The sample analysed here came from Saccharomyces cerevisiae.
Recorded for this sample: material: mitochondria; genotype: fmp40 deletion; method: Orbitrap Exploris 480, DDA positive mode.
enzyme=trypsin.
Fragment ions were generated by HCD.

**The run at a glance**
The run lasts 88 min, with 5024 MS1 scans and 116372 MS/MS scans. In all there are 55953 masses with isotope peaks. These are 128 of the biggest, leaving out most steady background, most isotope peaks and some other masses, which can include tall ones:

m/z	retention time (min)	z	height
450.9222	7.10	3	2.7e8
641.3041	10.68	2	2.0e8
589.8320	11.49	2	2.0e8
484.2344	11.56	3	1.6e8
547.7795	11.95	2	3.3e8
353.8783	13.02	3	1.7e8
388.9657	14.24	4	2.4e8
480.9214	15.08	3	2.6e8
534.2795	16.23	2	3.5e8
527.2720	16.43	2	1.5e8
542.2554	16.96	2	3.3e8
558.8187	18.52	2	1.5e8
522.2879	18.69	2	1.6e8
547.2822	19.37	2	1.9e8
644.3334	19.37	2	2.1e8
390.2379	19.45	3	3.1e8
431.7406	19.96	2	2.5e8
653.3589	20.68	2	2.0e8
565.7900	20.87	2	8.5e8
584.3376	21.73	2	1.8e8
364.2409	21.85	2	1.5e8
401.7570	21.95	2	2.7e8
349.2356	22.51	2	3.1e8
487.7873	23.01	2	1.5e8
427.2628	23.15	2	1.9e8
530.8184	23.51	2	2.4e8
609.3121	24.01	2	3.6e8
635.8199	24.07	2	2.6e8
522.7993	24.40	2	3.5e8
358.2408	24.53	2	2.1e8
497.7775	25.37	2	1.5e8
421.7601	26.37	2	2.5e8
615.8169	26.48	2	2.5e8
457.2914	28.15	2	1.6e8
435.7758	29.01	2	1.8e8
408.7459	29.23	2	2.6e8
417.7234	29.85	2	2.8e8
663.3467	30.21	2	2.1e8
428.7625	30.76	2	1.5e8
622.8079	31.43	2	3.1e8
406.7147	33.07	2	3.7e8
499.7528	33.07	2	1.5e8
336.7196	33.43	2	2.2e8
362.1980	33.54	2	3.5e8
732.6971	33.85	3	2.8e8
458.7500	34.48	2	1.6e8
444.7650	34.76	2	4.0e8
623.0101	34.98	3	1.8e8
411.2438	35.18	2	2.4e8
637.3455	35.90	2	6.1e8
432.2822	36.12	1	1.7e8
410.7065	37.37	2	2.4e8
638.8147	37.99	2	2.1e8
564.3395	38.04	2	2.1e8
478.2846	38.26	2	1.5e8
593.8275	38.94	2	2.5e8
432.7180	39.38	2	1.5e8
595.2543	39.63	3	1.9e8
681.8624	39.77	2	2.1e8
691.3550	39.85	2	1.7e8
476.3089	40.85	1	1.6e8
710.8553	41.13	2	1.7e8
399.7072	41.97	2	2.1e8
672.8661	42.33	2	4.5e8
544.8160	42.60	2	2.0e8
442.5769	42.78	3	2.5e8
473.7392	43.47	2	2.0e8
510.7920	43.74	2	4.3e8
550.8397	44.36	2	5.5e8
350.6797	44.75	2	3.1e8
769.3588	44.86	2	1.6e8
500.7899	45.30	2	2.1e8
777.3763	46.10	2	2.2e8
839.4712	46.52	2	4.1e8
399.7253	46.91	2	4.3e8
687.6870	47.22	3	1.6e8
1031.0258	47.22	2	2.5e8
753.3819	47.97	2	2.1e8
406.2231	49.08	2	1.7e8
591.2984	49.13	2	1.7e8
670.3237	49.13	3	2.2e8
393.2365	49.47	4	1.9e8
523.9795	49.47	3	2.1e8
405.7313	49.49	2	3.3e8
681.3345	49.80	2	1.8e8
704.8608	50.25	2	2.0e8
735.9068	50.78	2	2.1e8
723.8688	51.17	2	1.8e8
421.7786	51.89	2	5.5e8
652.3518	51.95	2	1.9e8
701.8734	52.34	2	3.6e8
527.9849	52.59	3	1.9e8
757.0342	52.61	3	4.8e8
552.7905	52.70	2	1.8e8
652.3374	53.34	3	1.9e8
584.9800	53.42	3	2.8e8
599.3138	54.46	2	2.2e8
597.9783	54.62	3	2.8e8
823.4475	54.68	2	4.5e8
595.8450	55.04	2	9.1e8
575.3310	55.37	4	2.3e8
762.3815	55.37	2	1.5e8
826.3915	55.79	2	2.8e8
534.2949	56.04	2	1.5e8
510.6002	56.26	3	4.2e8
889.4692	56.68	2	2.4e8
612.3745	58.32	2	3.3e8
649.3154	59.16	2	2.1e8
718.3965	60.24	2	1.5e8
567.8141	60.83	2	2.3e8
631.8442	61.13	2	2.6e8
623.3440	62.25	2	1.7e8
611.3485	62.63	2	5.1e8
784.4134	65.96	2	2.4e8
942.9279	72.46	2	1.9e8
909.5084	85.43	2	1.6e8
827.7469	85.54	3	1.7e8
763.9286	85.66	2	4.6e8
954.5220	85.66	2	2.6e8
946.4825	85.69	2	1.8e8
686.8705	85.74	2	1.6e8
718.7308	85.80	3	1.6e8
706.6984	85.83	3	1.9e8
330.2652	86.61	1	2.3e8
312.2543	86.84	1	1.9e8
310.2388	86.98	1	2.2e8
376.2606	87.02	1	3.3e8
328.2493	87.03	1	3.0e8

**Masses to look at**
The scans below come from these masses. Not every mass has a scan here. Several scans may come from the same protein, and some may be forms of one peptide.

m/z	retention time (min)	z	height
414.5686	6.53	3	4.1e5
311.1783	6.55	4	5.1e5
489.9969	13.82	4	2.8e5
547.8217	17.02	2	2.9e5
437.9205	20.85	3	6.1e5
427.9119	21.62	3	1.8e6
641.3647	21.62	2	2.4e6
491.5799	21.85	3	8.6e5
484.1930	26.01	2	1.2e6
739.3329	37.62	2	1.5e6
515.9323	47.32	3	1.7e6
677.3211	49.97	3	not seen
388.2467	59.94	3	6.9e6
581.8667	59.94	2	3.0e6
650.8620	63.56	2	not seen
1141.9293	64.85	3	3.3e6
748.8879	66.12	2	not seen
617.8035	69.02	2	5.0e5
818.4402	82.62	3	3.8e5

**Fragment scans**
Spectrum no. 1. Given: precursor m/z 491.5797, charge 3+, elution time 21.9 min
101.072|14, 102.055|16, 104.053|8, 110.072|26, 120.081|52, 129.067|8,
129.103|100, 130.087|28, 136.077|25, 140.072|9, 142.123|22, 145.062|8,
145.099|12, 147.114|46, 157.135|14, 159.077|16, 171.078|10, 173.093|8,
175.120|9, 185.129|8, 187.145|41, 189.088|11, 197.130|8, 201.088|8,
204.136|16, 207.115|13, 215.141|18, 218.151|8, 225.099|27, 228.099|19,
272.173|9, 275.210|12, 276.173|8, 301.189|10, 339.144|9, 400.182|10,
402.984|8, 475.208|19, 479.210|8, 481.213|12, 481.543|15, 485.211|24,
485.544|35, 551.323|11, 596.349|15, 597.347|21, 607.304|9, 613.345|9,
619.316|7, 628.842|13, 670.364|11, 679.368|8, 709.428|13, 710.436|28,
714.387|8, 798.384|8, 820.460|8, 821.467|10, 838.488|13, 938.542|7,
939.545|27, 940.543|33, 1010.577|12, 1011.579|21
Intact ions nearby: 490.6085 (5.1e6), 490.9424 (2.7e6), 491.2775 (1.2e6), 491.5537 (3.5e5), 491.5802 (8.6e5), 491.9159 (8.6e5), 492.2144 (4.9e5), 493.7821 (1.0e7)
Peak identities:
147.11,y1
218.15,y2
613.35,y5
714.39,y6
225.10,b2
339.14,b3
129.10,y1-H2O
130.09,y1-NH3
102.06,imm(E)
110.07,imm(H)
120.08,imm(F)
136.08,imm(Y)
Putative peptide: SHNYKETFTFAK (confidence 0.99)
Source protein: Ubiquinone biosynthesis protein COQ9, mitochondrial (COQ9, Q05779)

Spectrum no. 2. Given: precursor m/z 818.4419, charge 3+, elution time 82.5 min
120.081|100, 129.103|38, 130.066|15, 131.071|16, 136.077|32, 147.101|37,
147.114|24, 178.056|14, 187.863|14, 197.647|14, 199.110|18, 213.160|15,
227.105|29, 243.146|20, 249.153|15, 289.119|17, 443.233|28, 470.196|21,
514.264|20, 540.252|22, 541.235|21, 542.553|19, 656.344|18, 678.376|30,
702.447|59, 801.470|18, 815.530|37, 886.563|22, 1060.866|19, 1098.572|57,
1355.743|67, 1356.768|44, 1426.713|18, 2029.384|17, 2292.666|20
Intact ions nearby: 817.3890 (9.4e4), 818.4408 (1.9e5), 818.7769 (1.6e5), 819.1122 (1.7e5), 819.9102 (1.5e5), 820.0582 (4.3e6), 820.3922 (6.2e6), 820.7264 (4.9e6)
Peak identities:
147.11,y1
702.45,y6
815.53,y7
886.56,y8
1355.74,y12
678.38,y12++
1098.57,b10
129.10,y1-H2O
443.23,b4-NH3
514.26,b5-NH3
199.11,internal-PE-CO
227.11,internal-PE
120.08,imm(F)
Putative peptide: QAFLADQN[Ammonia-loss]KVPENEAILLDTLK (confidence 0.15); alternatively QAFLADQ[Ammonia-loss]NKVPENEAILLDTLK (confidence 0.10); alternatively Q[Ammonia-loss]AFLADQNKVPENEAILLDTLK (confidence 0.10); alternatively other (confidence 0.65)
The peaks do not settle the modification site.
Source protein: Saccharolysin (PRD1, P25375), if the peptide is right

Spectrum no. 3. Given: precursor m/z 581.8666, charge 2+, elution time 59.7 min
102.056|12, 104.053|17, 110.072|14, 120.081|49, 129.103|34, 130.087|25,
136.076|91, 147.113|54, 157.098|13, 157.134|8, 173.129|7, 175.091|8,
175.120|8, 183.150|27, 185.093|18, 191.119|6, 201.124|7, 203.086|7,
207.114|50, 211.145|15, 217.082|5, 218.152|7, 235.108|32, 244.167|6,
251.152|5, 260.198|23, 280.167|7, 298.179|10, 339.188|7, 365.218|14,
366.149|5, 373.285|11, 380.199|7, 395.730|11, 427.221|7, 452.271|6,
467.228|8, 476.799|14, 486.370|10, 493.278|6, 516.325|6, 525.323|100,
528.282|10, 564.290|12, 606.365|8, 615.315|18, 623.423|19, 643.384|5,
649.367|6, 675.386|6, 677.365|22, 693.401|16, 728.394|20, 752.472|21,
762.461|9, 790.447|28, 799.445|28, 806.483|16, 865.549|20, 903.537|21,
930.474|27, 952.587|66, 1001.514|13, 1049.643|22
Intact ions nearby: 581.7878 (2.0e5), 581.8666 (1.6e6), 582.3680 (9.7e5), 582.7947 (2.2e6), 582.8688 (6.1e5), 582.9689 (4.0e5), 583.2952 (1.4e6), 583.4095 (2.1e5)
Peak identities:
147.11,y1
260.20,y2
373.29,y3
486.37,y4
623.42,y5
752.47,y6
865.55,y7
952.59,y8
476.80,y8++
1049.64,y9
525.32,y9++
211.15,b2
298.18,b3
677.37,b6
339.19,b6++
790.45,b7
395.73,b7++
903.54,b8
452.27,b8++
129.10,y1-H2O
130.09,y1-NH3
516.33,y9-H2O++
280.17,b3-H2O
183.15,a2
649.37,a6
157.10,internal-PS-CO
173.13,internal-SL-CO
185.09,internal-PS
201.12,internal-SL
251.15,internal-HL
427.22,internal-PSLE
467.23,internal-SLEH
493.28,internal-LEHL
102.06,imm(E)
110.07,imm(H)
Putative peptide: LPSLEHLLLK (confidence 0.99)
Source protein: Ubiquinone biosynthesis protein COQ9, mitochondrial (COQ9, Q05779)

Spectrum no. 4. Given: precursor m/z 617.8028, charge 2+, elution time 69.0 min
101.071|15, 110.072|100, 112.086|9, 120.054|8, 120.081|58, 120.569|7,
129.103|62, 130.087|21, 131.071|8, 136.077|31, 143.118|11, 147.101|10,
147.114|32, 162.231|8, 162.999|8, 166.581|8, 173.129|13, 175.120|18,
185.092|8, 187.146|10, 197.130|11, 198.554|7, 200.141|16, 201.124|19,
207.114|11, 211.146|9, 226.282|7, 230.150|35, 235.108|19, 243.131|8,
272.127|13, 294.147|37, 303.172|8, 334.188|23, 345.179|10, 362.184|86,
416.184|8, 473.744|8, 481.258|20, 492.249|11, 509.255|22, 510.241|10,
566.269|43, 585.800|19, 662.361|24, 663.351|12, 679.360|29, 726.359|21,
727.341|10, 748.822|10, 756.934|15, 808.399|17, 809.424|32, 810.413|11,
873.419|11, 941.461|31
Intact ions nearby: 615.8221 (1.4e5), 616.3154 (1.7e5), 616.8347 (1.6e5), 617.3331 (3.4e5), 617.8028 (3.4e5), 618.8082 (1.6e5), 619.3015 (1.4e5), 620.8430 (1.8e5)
Peak identities:
147.11,y1
294.15,y2
726.36,y6
873.42,y7
362.18,b3
509.26,b4
566.27,b5
679.36,b6
941.46,b8
129.10,y1-H2O
130.09,y1-NH3
230.15,y2-CH4SO
345.18,y3-CH4SO
492.25,y4-CH4SO
809.42,y7-CH4SO
207.11,b2-H2O
808.40,b7-H2O
197.13,a2
334.19,a3
481.26,a4
585.80,parent-CH4SO++
101.07,imm(Q)
110.07,imm(H)
120.08,imm(F)
Putative peptide: [Gln->pyro-Glu]-QLHFGLFDM[Oxidation]K (confidence 0.99)
Source protein: Saccharolysin (PRD1, P25375)

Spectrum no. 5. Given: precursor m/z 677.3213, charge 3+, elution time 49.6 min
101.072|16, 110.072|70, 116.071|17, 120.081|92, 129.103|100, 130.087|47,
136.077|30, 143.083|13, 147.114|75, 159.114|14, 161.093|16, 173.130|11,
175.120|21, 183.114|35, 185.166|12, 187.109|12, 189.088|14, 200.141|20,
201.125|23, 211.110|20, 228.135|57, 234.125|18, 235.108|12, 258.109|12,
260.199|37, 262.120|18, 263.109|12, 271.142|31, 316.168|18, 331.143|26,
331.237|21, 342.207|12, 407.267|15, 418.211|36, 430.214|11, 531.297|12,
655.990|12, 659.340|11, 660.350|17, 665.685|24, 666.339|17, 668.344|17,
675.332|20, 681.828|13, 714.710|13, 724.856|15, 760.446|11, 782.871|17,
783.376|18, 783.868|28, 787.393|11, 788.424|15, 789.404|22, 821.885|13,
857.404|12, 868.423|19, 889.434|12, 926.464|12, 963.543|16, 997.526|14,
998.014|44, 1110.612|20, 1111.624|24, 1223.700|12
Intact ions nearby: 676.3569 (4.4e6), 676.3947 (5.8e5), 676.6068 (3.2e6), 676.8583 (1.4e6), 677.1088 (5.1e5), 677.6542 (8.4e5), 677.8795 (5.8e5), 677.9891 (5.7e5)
Peak identities: nothing assigned
Putative peptide: not identified

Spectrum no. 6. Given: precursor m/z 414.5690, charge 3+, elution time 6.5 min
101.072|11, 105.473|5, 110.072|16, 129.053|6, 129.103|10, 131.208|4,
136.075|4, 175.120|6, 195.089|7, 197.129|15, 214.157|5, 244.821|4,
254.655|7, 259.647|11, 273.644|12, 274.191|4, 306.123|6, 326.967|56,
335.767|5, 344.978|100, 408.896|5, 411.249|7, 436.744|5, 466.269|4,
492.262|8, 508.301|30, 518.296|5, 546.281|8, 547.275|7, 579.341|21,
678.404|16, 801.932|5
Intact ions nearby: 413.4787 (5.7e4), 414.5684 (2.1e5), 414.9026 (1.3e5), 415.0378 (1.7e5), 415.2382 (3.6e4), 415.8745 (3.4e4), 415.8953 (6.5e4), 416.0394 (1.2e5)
Peak identities:
175.12,y1
274.19,y2
411.25,y3
508.30,y4
254.66,y4++
579.34,y5
678.40,y6
436.74,y8++
492.26,y9-NH3++
546.28,b5-H2O
547.28,b5-NH3
273.64,b5-H2O++
101.07,a1
214.16,a2
408.90,parent-NH3+++
110.07,imm(H)
Putative peptide: QLQGHVAPHVR (confidence 0.99)
Source protein: Glycerol-3-phosphate dehydrogenase [NAD(+)] 2, mitochondrial (GPD2, P41911)

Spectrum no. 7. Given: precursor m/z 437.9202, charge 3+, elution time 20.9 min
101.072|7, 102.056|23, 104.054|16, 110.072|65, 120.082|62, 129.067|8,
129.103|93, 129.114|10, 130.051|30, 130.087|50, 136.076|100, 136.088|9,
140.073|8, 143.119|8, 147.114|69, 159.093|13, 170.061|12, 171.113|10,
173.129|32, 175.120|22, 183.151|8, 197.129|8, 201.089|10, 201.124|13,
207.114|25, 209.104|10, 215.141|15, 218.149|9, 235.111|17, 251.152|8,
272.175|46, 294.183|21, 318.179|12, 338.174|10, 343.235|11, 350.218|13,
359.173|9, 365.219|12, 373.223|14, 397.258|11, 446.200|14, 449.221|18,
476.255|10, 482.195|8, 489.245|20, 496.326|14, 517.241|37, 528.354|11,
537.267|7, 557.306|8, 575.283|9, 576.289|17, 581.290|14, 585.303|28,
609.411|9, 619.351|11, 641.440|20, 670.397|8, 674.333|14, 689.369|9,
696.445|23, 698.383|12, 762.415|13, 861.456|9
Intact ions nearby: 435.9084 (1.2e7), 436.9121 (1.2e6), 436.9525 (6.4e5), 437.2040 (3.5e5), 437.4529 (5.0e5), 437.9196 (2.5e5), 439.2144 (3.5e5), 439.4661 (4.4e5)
Peak identities:
147.11,y1
397.26,y3
496.33,y4
609.41,y5
696.45,y6
359.17,b3
446.20,b4
517.24,b5
129.10,y1-H2O
130.09,y1-NH3
129.11,a1
489.25,a5
350.22,internal-IVH
110.07,imm(H)
Putative peptide: RSDSAVSIVHLK (confidence 0.99)
Source protein: Glycerol-3-phosphate dehydrogenase [NAD(+)] 2, mitochondrial (GPD2, P41911)
Apparently also in the isolation window: LARDELYMGNK [z=3] - y3 318.18, y4 449.22, b5 585.30, b6 698.38, b7 861.46

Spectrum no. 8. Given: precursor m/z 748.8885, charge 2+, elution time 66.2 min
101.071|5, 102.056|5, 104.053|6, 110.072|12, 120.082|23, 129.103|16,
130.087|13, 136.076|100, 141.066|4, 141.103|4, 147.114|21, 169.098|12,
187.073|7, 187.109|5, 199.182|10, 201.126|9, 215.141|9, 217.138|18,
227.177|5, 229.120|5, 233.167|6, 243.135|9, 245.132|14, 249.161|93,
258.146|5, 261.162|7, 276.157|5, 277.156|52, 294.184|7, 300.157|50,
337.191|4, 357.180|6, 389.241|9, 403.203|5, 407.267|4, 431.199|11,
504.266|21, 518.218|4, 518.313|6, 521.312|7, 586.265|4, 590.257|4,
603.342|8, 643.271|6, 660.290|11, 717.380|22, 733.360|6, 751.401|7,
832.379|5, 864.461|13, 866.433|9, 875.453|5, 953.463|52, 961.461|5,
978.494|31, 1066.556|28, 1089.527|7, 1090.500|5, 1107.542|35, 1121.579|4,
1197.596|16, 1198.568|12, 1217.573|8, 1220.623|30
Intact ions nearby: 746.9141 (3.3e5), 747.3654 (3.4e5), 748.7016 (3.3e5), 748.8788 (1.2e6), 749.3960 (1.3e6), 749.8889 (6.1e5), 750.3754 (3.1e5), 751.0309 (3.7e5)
Peak identities:
147.11,y1
276.16,y2
389.24,y3
504.27,y4
603.34,y5
717.38,y6
864.46,y7
978.49,y8
1107.54,y9
1220.62,y10
277.16,b2
129.10,y1-H2O
130.09,y1-NH3
258.15,y2-H2O
961.46,y8-NH3
1089.53,y9-H2O
1090.50,y9-NH3
249.16,a2
199.18,internal-LL-CO
201.13,internal-DL-CO
215.14,internal-LE-CO
227.18,internal-LL
229.12,internal-DL
243.14,internal-LE
357.18,internal-LEN
102.06,imm(E)
120.08,imm(F)
136.08,imm(Y)
Putative peptide: YLLENFNVDLEK (confidence 0.99)
Source protein: Saccharolysin (PRD1, P25375)

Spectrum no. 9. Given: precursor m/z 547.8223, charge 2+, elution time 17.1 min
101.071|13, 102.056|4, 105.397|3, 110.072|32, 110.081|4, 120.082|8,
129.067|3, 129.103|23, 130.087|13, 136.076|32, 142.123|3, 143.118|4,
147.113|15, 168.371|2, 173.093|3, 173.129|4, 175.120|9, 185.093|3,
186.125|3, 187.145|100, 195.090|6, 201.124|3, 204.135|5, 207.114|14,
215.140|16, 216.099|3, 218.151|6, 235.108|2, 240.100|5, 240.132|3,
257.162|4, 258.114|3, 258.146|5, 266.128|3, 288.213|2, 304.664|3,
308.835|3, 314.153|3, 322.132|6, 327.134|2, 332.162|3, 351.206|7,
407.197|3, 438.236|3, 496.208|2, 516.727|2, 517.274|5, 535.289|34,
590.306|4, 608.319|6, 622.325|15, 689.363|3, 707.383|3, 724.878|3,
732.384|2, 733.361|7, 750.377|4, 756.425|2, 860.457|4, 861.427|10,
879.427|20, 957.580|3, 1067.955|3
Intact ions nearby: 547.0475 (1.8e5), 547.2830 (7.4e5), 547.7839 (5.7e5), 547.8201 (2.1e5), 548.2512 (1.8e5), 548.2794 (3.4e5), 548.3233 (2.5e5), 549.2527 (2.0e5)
Peak identities:
147.11,y1
957.58,y9
195.09,b2
266.13,b3
608.32,b6
304.66,b6++
707.38,b7
129.10,y1-H2O
130.09,y1-NH3
257.16,y2-H2O
258.15,y2-NH3
590.31,b6-H2O
101.07,imm(Q)
110.07,imm(H)
Putative peptide: HGAIQTVLQK (confidence 0.80); alternatively other (confidence 0.20)
Source protein: GTPase-activating protein GYP8 (GYP8, P43570), if the peptide is right
Apparently also in the isolation window: TIEQSPSFGK [z=2] - y2 204.14, b2 215.14, y3 351.21, y4 438.24, y5 535.29, y6 622.33, y8 879.43

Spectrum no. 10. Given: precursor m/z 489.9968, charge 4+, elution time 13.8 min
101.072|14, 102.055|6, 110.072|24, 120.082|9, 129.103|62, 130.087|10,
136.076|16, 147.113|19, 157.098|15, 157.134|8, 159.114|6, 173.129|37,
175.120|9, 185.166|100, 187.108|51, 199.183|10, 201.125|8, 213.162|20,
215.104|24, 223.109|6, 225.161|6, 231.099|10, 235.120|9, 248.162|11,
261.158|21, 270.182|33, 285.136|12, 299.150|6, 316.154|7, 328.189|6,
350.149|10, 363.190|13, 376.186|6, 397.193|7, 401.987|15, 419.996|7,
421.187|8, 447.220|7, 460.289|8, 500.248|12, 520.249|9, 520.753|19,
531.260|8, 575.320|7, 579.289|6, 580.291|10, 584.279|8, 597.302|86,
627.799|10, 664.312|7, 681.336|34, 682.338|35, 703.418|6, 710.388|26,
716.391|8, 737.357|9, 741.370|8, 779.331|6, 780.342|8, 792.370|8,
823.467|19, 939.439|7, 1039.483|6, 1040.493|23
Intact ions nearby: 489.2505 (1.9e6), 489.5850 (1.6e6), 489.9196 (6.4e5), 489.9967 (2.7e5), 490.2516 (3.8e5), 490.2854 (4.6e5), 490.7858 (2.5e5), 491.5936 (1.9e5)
Peak identities:
175.12,y1
460.29,y4
575.32,y5
703.42,y6
201.13,b2
682.34,b6-H2O
173.13,a2
101.07,imm(Q)
110.07,imm(H)
120.08,imm(F)
Putative peptide: SLFHTNQSSHDKDALTR (confidence 0.90)
Source protein: GTPase-activating protein GYP8 (GYP8, P43570)

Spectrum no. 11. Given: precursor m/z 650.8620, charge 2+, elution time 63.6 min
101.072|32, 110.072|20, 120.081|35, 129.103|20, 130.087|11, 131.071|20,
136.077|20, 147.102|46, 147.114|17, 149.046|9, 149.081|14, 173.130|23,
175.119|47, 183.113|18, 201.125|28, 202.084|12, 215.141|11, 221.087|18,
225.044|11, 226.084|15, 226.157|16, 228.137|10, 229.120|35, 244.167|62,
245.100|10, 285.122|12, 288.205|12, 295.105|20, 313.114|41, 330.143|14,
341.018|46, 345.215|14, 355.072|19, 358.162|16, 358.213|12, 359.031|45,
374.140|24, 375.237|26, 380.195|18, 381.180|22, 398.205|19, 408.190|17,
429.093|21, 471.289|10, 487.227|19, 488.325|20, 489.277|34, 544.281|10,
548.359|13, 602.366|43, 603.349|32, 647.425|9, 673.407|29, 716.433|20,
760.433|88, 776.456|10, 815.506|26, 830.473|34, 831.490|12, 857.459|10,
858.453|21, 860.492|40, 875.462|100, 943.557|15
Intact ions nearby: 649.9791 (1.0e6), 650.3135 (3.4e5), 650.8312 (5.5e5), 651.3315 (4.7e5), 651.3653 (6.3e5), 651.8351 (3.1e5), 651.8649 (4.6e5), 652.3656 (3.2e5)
Peak identities:
175.12,y1
288.21,y2
375.24,y3
488.33,y4
603.35,y5
716.43,y6
830.47,y7
943.56,y8
229.12,b2
358.16,b3
358.21,y3-NH3
471.29,y4-NH3
201.13,a2
Putative peptide: LDELNIDLSLR (confidence 0.99)
Source protein: Saccharolysin (PRD1, P25375)

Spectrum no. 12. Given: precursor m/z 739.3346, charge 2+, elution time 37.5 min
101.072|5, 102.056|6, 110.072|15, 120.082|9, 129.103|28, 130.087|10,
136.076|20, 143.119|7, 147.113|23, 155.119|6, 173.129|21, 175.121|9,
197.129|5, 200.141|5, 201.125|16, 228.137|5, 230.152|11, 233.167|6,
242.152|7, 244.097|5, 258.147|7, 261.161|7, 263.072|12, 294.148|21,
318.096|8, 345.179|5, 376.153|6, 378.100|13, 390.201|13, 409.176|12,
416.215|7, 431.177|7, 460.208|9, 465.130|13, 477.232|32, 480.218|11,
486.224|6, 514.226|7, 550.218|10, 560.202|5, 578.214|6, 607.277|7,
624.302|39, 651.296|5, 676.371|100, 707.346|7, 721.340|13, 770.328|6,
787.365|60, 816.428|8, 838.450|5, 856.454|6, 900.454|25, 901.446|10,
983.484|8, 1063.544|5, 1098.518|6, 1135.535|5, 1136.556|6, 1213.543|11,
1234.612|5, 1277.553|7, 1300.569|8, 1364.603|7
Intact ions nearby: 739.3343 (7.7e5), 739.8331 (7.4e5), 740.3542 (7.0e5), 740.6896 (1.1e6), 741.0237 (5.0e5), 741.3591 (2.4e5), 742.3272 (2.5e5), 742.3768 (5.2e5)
Peak identities:
147.11,y1
390.20,y3
477.23,y4
624.30,y5
787.37,y6
900.45,y7
1277.55,y10
201.13,b2
431.18,b4
578.21,b5
129.10,y1-H2O
130.09,y1-NH3
258.15,y2-H2O
460.21,y4-NH3
607.28,y5-NH3
770.33,y6-NH3
983.48,y8-CH4SO
1098.52,y9-CH4SO
1213.54,y10-CH4SO
1300.57,y11-CH4SO
560.20,b5-H2O
173.13,a2
550.22,a5
263.07,internal-DM[Oxidation]
318.10,internal-SDD
376.15,internal-DM[Oxidation]I
378.10,internal-DDM[Oxidation]
465.13,internal-SDDM[Oxidation]
102.06,imm(E)
120.08,imm(F)
136.08,imm(Y)
Putative peptide: LSDDM[Oxidation]IYFSNEK (confidence 0.99)
Source protein: Ubiquinone biosynthesis protein COQ9, mitochondrial (COQ9, Q05779)

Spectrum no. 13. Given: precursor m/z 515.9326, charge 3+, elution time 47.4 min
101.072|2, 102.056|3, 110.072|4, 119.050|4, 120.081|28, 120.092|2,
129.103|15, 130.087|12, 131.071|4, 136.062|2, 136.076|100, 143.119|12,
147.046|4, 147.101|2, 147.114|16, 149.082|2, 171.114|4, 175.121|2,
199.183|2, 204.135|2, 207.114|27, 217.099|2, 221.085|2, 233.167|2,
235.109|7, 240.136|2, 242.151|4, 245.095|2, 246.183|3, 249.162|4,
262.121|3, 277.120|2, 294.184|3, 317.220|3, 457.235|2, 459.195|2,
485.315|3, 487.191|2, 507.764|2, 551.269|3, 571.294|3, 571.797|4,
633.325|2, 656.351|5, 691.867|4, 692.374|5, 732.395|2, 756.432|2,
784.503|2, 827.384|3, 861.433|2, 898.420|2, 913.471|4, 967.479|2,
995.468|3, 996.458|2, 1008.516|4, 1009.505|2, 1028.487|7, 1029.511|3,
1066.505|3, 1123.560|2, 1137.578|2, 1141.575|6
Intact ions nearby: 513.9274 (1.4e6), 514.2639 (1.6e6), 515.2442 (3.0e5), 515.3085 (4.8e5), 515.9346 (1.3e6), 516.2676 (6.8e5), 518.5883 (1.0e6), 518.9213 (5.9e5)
Peak identities:
147.11,y1
294.18,y2
204.14,y3++
1141.58,y9
571.29,y9++
691.87,y11++
129.10,y1-H2O
130.09,y1-NH3
1123.56,y9-H2O
249.16,a2
242.15,internal-LQ
101.07,imm(Q)
102.06,imm(E)
120.08,imm(F)
136.08,imm(Y)
571.80,y9++ isotope
692.37,y11++ isotope
Putative peptide: YLQSESM[Oxidation]RQIFK (confidence 0.65); alternatively other (confidence 0.35)
Source protein: Pore and endoplasmic reticulum protein of 33 kDa (PER33, Q12144), if the peptide is right

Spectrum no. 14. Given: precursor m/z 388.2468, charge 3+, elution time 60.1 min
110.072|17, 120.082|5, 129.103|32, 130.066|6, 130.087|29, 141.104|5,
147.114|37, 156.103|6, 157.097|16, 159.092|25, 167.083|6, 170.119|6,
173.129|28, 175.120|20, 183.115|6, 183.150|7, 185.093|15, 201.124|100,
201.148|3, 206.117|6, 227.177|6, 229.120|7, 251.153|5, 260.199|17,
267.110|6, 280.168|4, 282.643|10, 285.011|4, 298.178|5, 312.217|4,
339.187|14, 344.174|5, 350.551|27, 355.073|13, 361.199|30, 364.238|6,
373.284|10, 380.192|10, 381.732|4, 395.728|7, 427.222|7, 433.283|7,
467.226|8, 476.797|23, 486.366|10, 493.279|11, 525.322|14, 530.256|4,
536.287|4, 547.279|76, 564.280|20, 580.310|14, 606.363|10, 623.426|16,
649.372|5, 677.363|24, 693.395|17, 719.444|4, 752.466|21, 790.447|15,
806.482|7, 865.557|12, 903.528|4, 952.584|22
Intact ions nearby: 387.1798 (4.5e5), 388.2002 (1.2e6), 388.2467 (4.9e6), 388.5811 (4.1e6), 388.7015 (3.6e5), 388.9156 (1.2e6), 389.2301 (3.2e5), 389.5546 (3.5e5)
The same neutral mass as scan 3, at another charge and at about the same time. Shared peaks include scan 3's y3, y4, y5, y6, y7, y8, y8++ and y9++.
Peak identities:
147.11,y1
260.20,y2
373.28,y3
486.37,y4
623.43,y5
312.22,y5++
752.47,y6
865.56,y7
433.28,y7++
952.58,y8
476.80,y8++
525.32,y9++
350.55,y9+++
298.18,b3
677.36,b6
339.19,b6++
790.45,b7
395.73,b7++
903.53,b8
129.10,y1-H2O
130.09,y1-NH3
280.17,b3-H2O
183.15,a2
649.37,a6
364.24,internal-HLL
380.19,internal-LEH
427.22,internal-PSLE
467.23,internal-SLEH
493.28,internal-LEHL
564.28,internal-PSLEH
110.07,imm(H)
Putative peptide: LPSLEHLLLK (confidence 0.99)
Source protein: Ubiquinone biosynthesis protein COQ9, mitochondrial (COQ9, Q05779)

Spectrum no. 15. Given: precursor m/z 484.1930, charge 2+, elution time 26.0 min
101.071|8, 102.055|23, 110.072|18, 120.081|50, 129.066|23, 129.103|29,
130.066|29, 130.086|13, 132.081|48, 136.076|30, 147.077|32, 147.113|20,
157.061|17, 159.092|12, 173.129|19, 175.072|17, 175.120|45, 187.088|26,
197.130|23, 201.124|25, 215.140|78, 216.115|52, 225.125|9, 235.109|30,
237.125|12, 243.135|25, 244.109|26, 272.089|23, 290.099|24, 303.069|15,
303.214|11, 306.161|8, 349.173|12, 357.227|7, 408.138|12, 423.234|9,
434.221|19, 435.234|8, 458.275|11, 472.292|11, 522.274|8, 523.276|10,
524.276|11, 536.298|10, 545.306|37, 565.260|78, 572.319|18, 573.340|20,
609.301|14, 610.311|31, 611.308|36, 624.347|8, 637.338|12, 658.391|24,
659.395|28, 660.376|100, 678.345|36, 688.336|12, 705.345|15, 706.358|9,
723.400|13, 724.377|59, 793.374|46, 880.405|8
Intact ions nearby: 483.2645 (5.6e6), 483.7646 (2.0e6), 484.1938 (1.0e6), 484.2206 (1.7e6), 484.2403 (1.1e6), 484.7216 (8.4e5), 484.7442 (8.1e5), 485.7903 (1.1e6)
Peak identities: nothing assigned
Putative peptide: no reliable match
Several fragments fit a peptide of similar m/z: SSDIMQMR [z=2] - b2 175.07, y1 175.12, b3 290.10, y2 306.16, y3 434.22, y4 565.26, y5 678.35, y6 793.37, y7 880.41

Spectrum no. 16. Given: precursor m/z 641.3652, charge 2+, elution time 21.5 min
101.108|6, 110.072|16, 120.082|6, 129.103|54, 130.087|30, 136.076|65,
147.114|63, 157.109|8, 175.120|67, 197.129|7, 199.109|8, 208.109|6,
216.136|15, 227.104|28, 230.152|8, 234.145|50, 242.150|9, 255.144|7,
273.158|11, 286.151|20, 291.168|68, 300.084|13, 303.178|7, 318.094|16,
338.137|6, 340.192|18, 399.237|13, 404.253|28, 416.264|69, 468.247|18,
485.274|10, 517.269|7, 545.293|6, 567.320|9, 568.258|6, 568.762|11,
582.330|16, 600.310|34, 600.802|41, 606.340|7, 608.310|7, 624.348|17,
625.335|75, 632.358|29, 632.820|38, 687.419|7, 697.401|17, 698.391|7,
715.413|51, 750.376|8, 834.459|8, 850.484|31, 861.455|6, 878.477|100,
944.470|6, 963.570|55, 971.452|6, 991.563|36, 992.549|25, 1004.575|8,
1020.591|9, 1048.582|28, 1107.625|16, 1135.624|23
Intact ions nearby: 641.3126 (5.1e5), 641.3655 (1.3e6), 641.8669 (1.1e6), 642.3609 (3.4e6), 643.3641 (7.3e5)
Peak identities:
147.11,y1
234.15,y2
291.17,y3
404.25,y4
567.32,y5
715.41,b7
878.48,b8
991.56,b9
1048.58,b10
1135.62,b11
129.10,y1-H2O
130.09,y1-NH3
216.14,y2-H2O
273.16,y3-H2O
697.40,b7-H2O
698.39,b7-NH3
861.46,b8-NH3
687.42,a7
850.48,a8
963.57,a9
1020.59,a10
1107.63,a11
632.36,parent-H2O++
101.11,imm(K)
136.08,imm(Y)
Putative peptide: RLAVSSTYIGSK (confidence 0.90)
Source protein: Ubiquinone biosynthesis protein COQ9, mitochondrial (COQ9, Q05779)

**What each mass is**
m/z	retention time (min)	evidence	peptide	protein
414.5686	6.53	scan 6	QLQGHVAPHVR	GPD2
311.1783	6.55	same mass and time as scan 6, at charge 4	QLQGHVAPHVR	GPD2
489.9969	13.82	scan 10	SLFHTNQSSHDKDALTR	GYP8
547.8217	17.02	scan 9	HGAIQTVLQK (uncertain)	GYP8, if the peptide is right
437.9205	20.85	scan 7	RSDSAVSIVHLK	GPD2
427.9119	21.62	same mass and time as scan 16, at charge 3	RLAVSSTYIGSK	COQ9
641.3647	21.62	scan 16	RLAVSSTYIGSK	COQ9
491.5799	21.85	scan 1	SHNYKETFTFAK	COQ9
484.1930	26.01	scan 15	no label	-
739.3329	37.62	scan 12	LSDDM[Oxidation]IYFSNEK	COQ9
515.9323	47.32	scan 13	YLQSESM[Oxidation]RQIFK (uncertain)	PER33, if the peptide is right
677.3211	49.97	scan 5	no label	-
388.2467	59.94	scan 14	LPSLEHLLLK	COQ9
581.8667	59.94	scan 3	LPSLEHLLLK	COQ9
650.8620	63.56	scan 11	LDELNIDLSLR	PRD1
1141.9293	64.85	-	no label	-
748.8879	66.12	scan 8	YLLENFNVDLEK	PRD1
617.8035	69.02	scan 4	[Gln->pyro-Glu]-QLHFGLFDM[Oxidation]K	PRD1
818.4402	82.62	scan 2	QAFLADQN[Ammonia-loss]KVPENEAILLDTLK (only a guess)	PRD1, if the peptide is right

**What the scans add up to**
- Scans 1, 3, 12, 14 and 16: 4 peptides of Ubiquinone biosynthesis protein COQ9, mitochondrial (COQ9, Q05779). These scans cover residues 124-133, 170-181, 192-203 and 211-222 of its 260 residues.
- Scans 4, 8 and 11: 3 peptides of Saccharolysin (PRD1, P25375). These scans cover residues 120-130, 366-377 and 583-592 of its 712 residues. Scan 2 may belong here too.
- Scans 6 and 7: 2 peptides of Glycerol-3-phosphate dehydrogenase [NAD(+)] 2, mitochondrial (GPD2, P41911). These scans cover residues 69-80 and 185-195 of its 440 residues.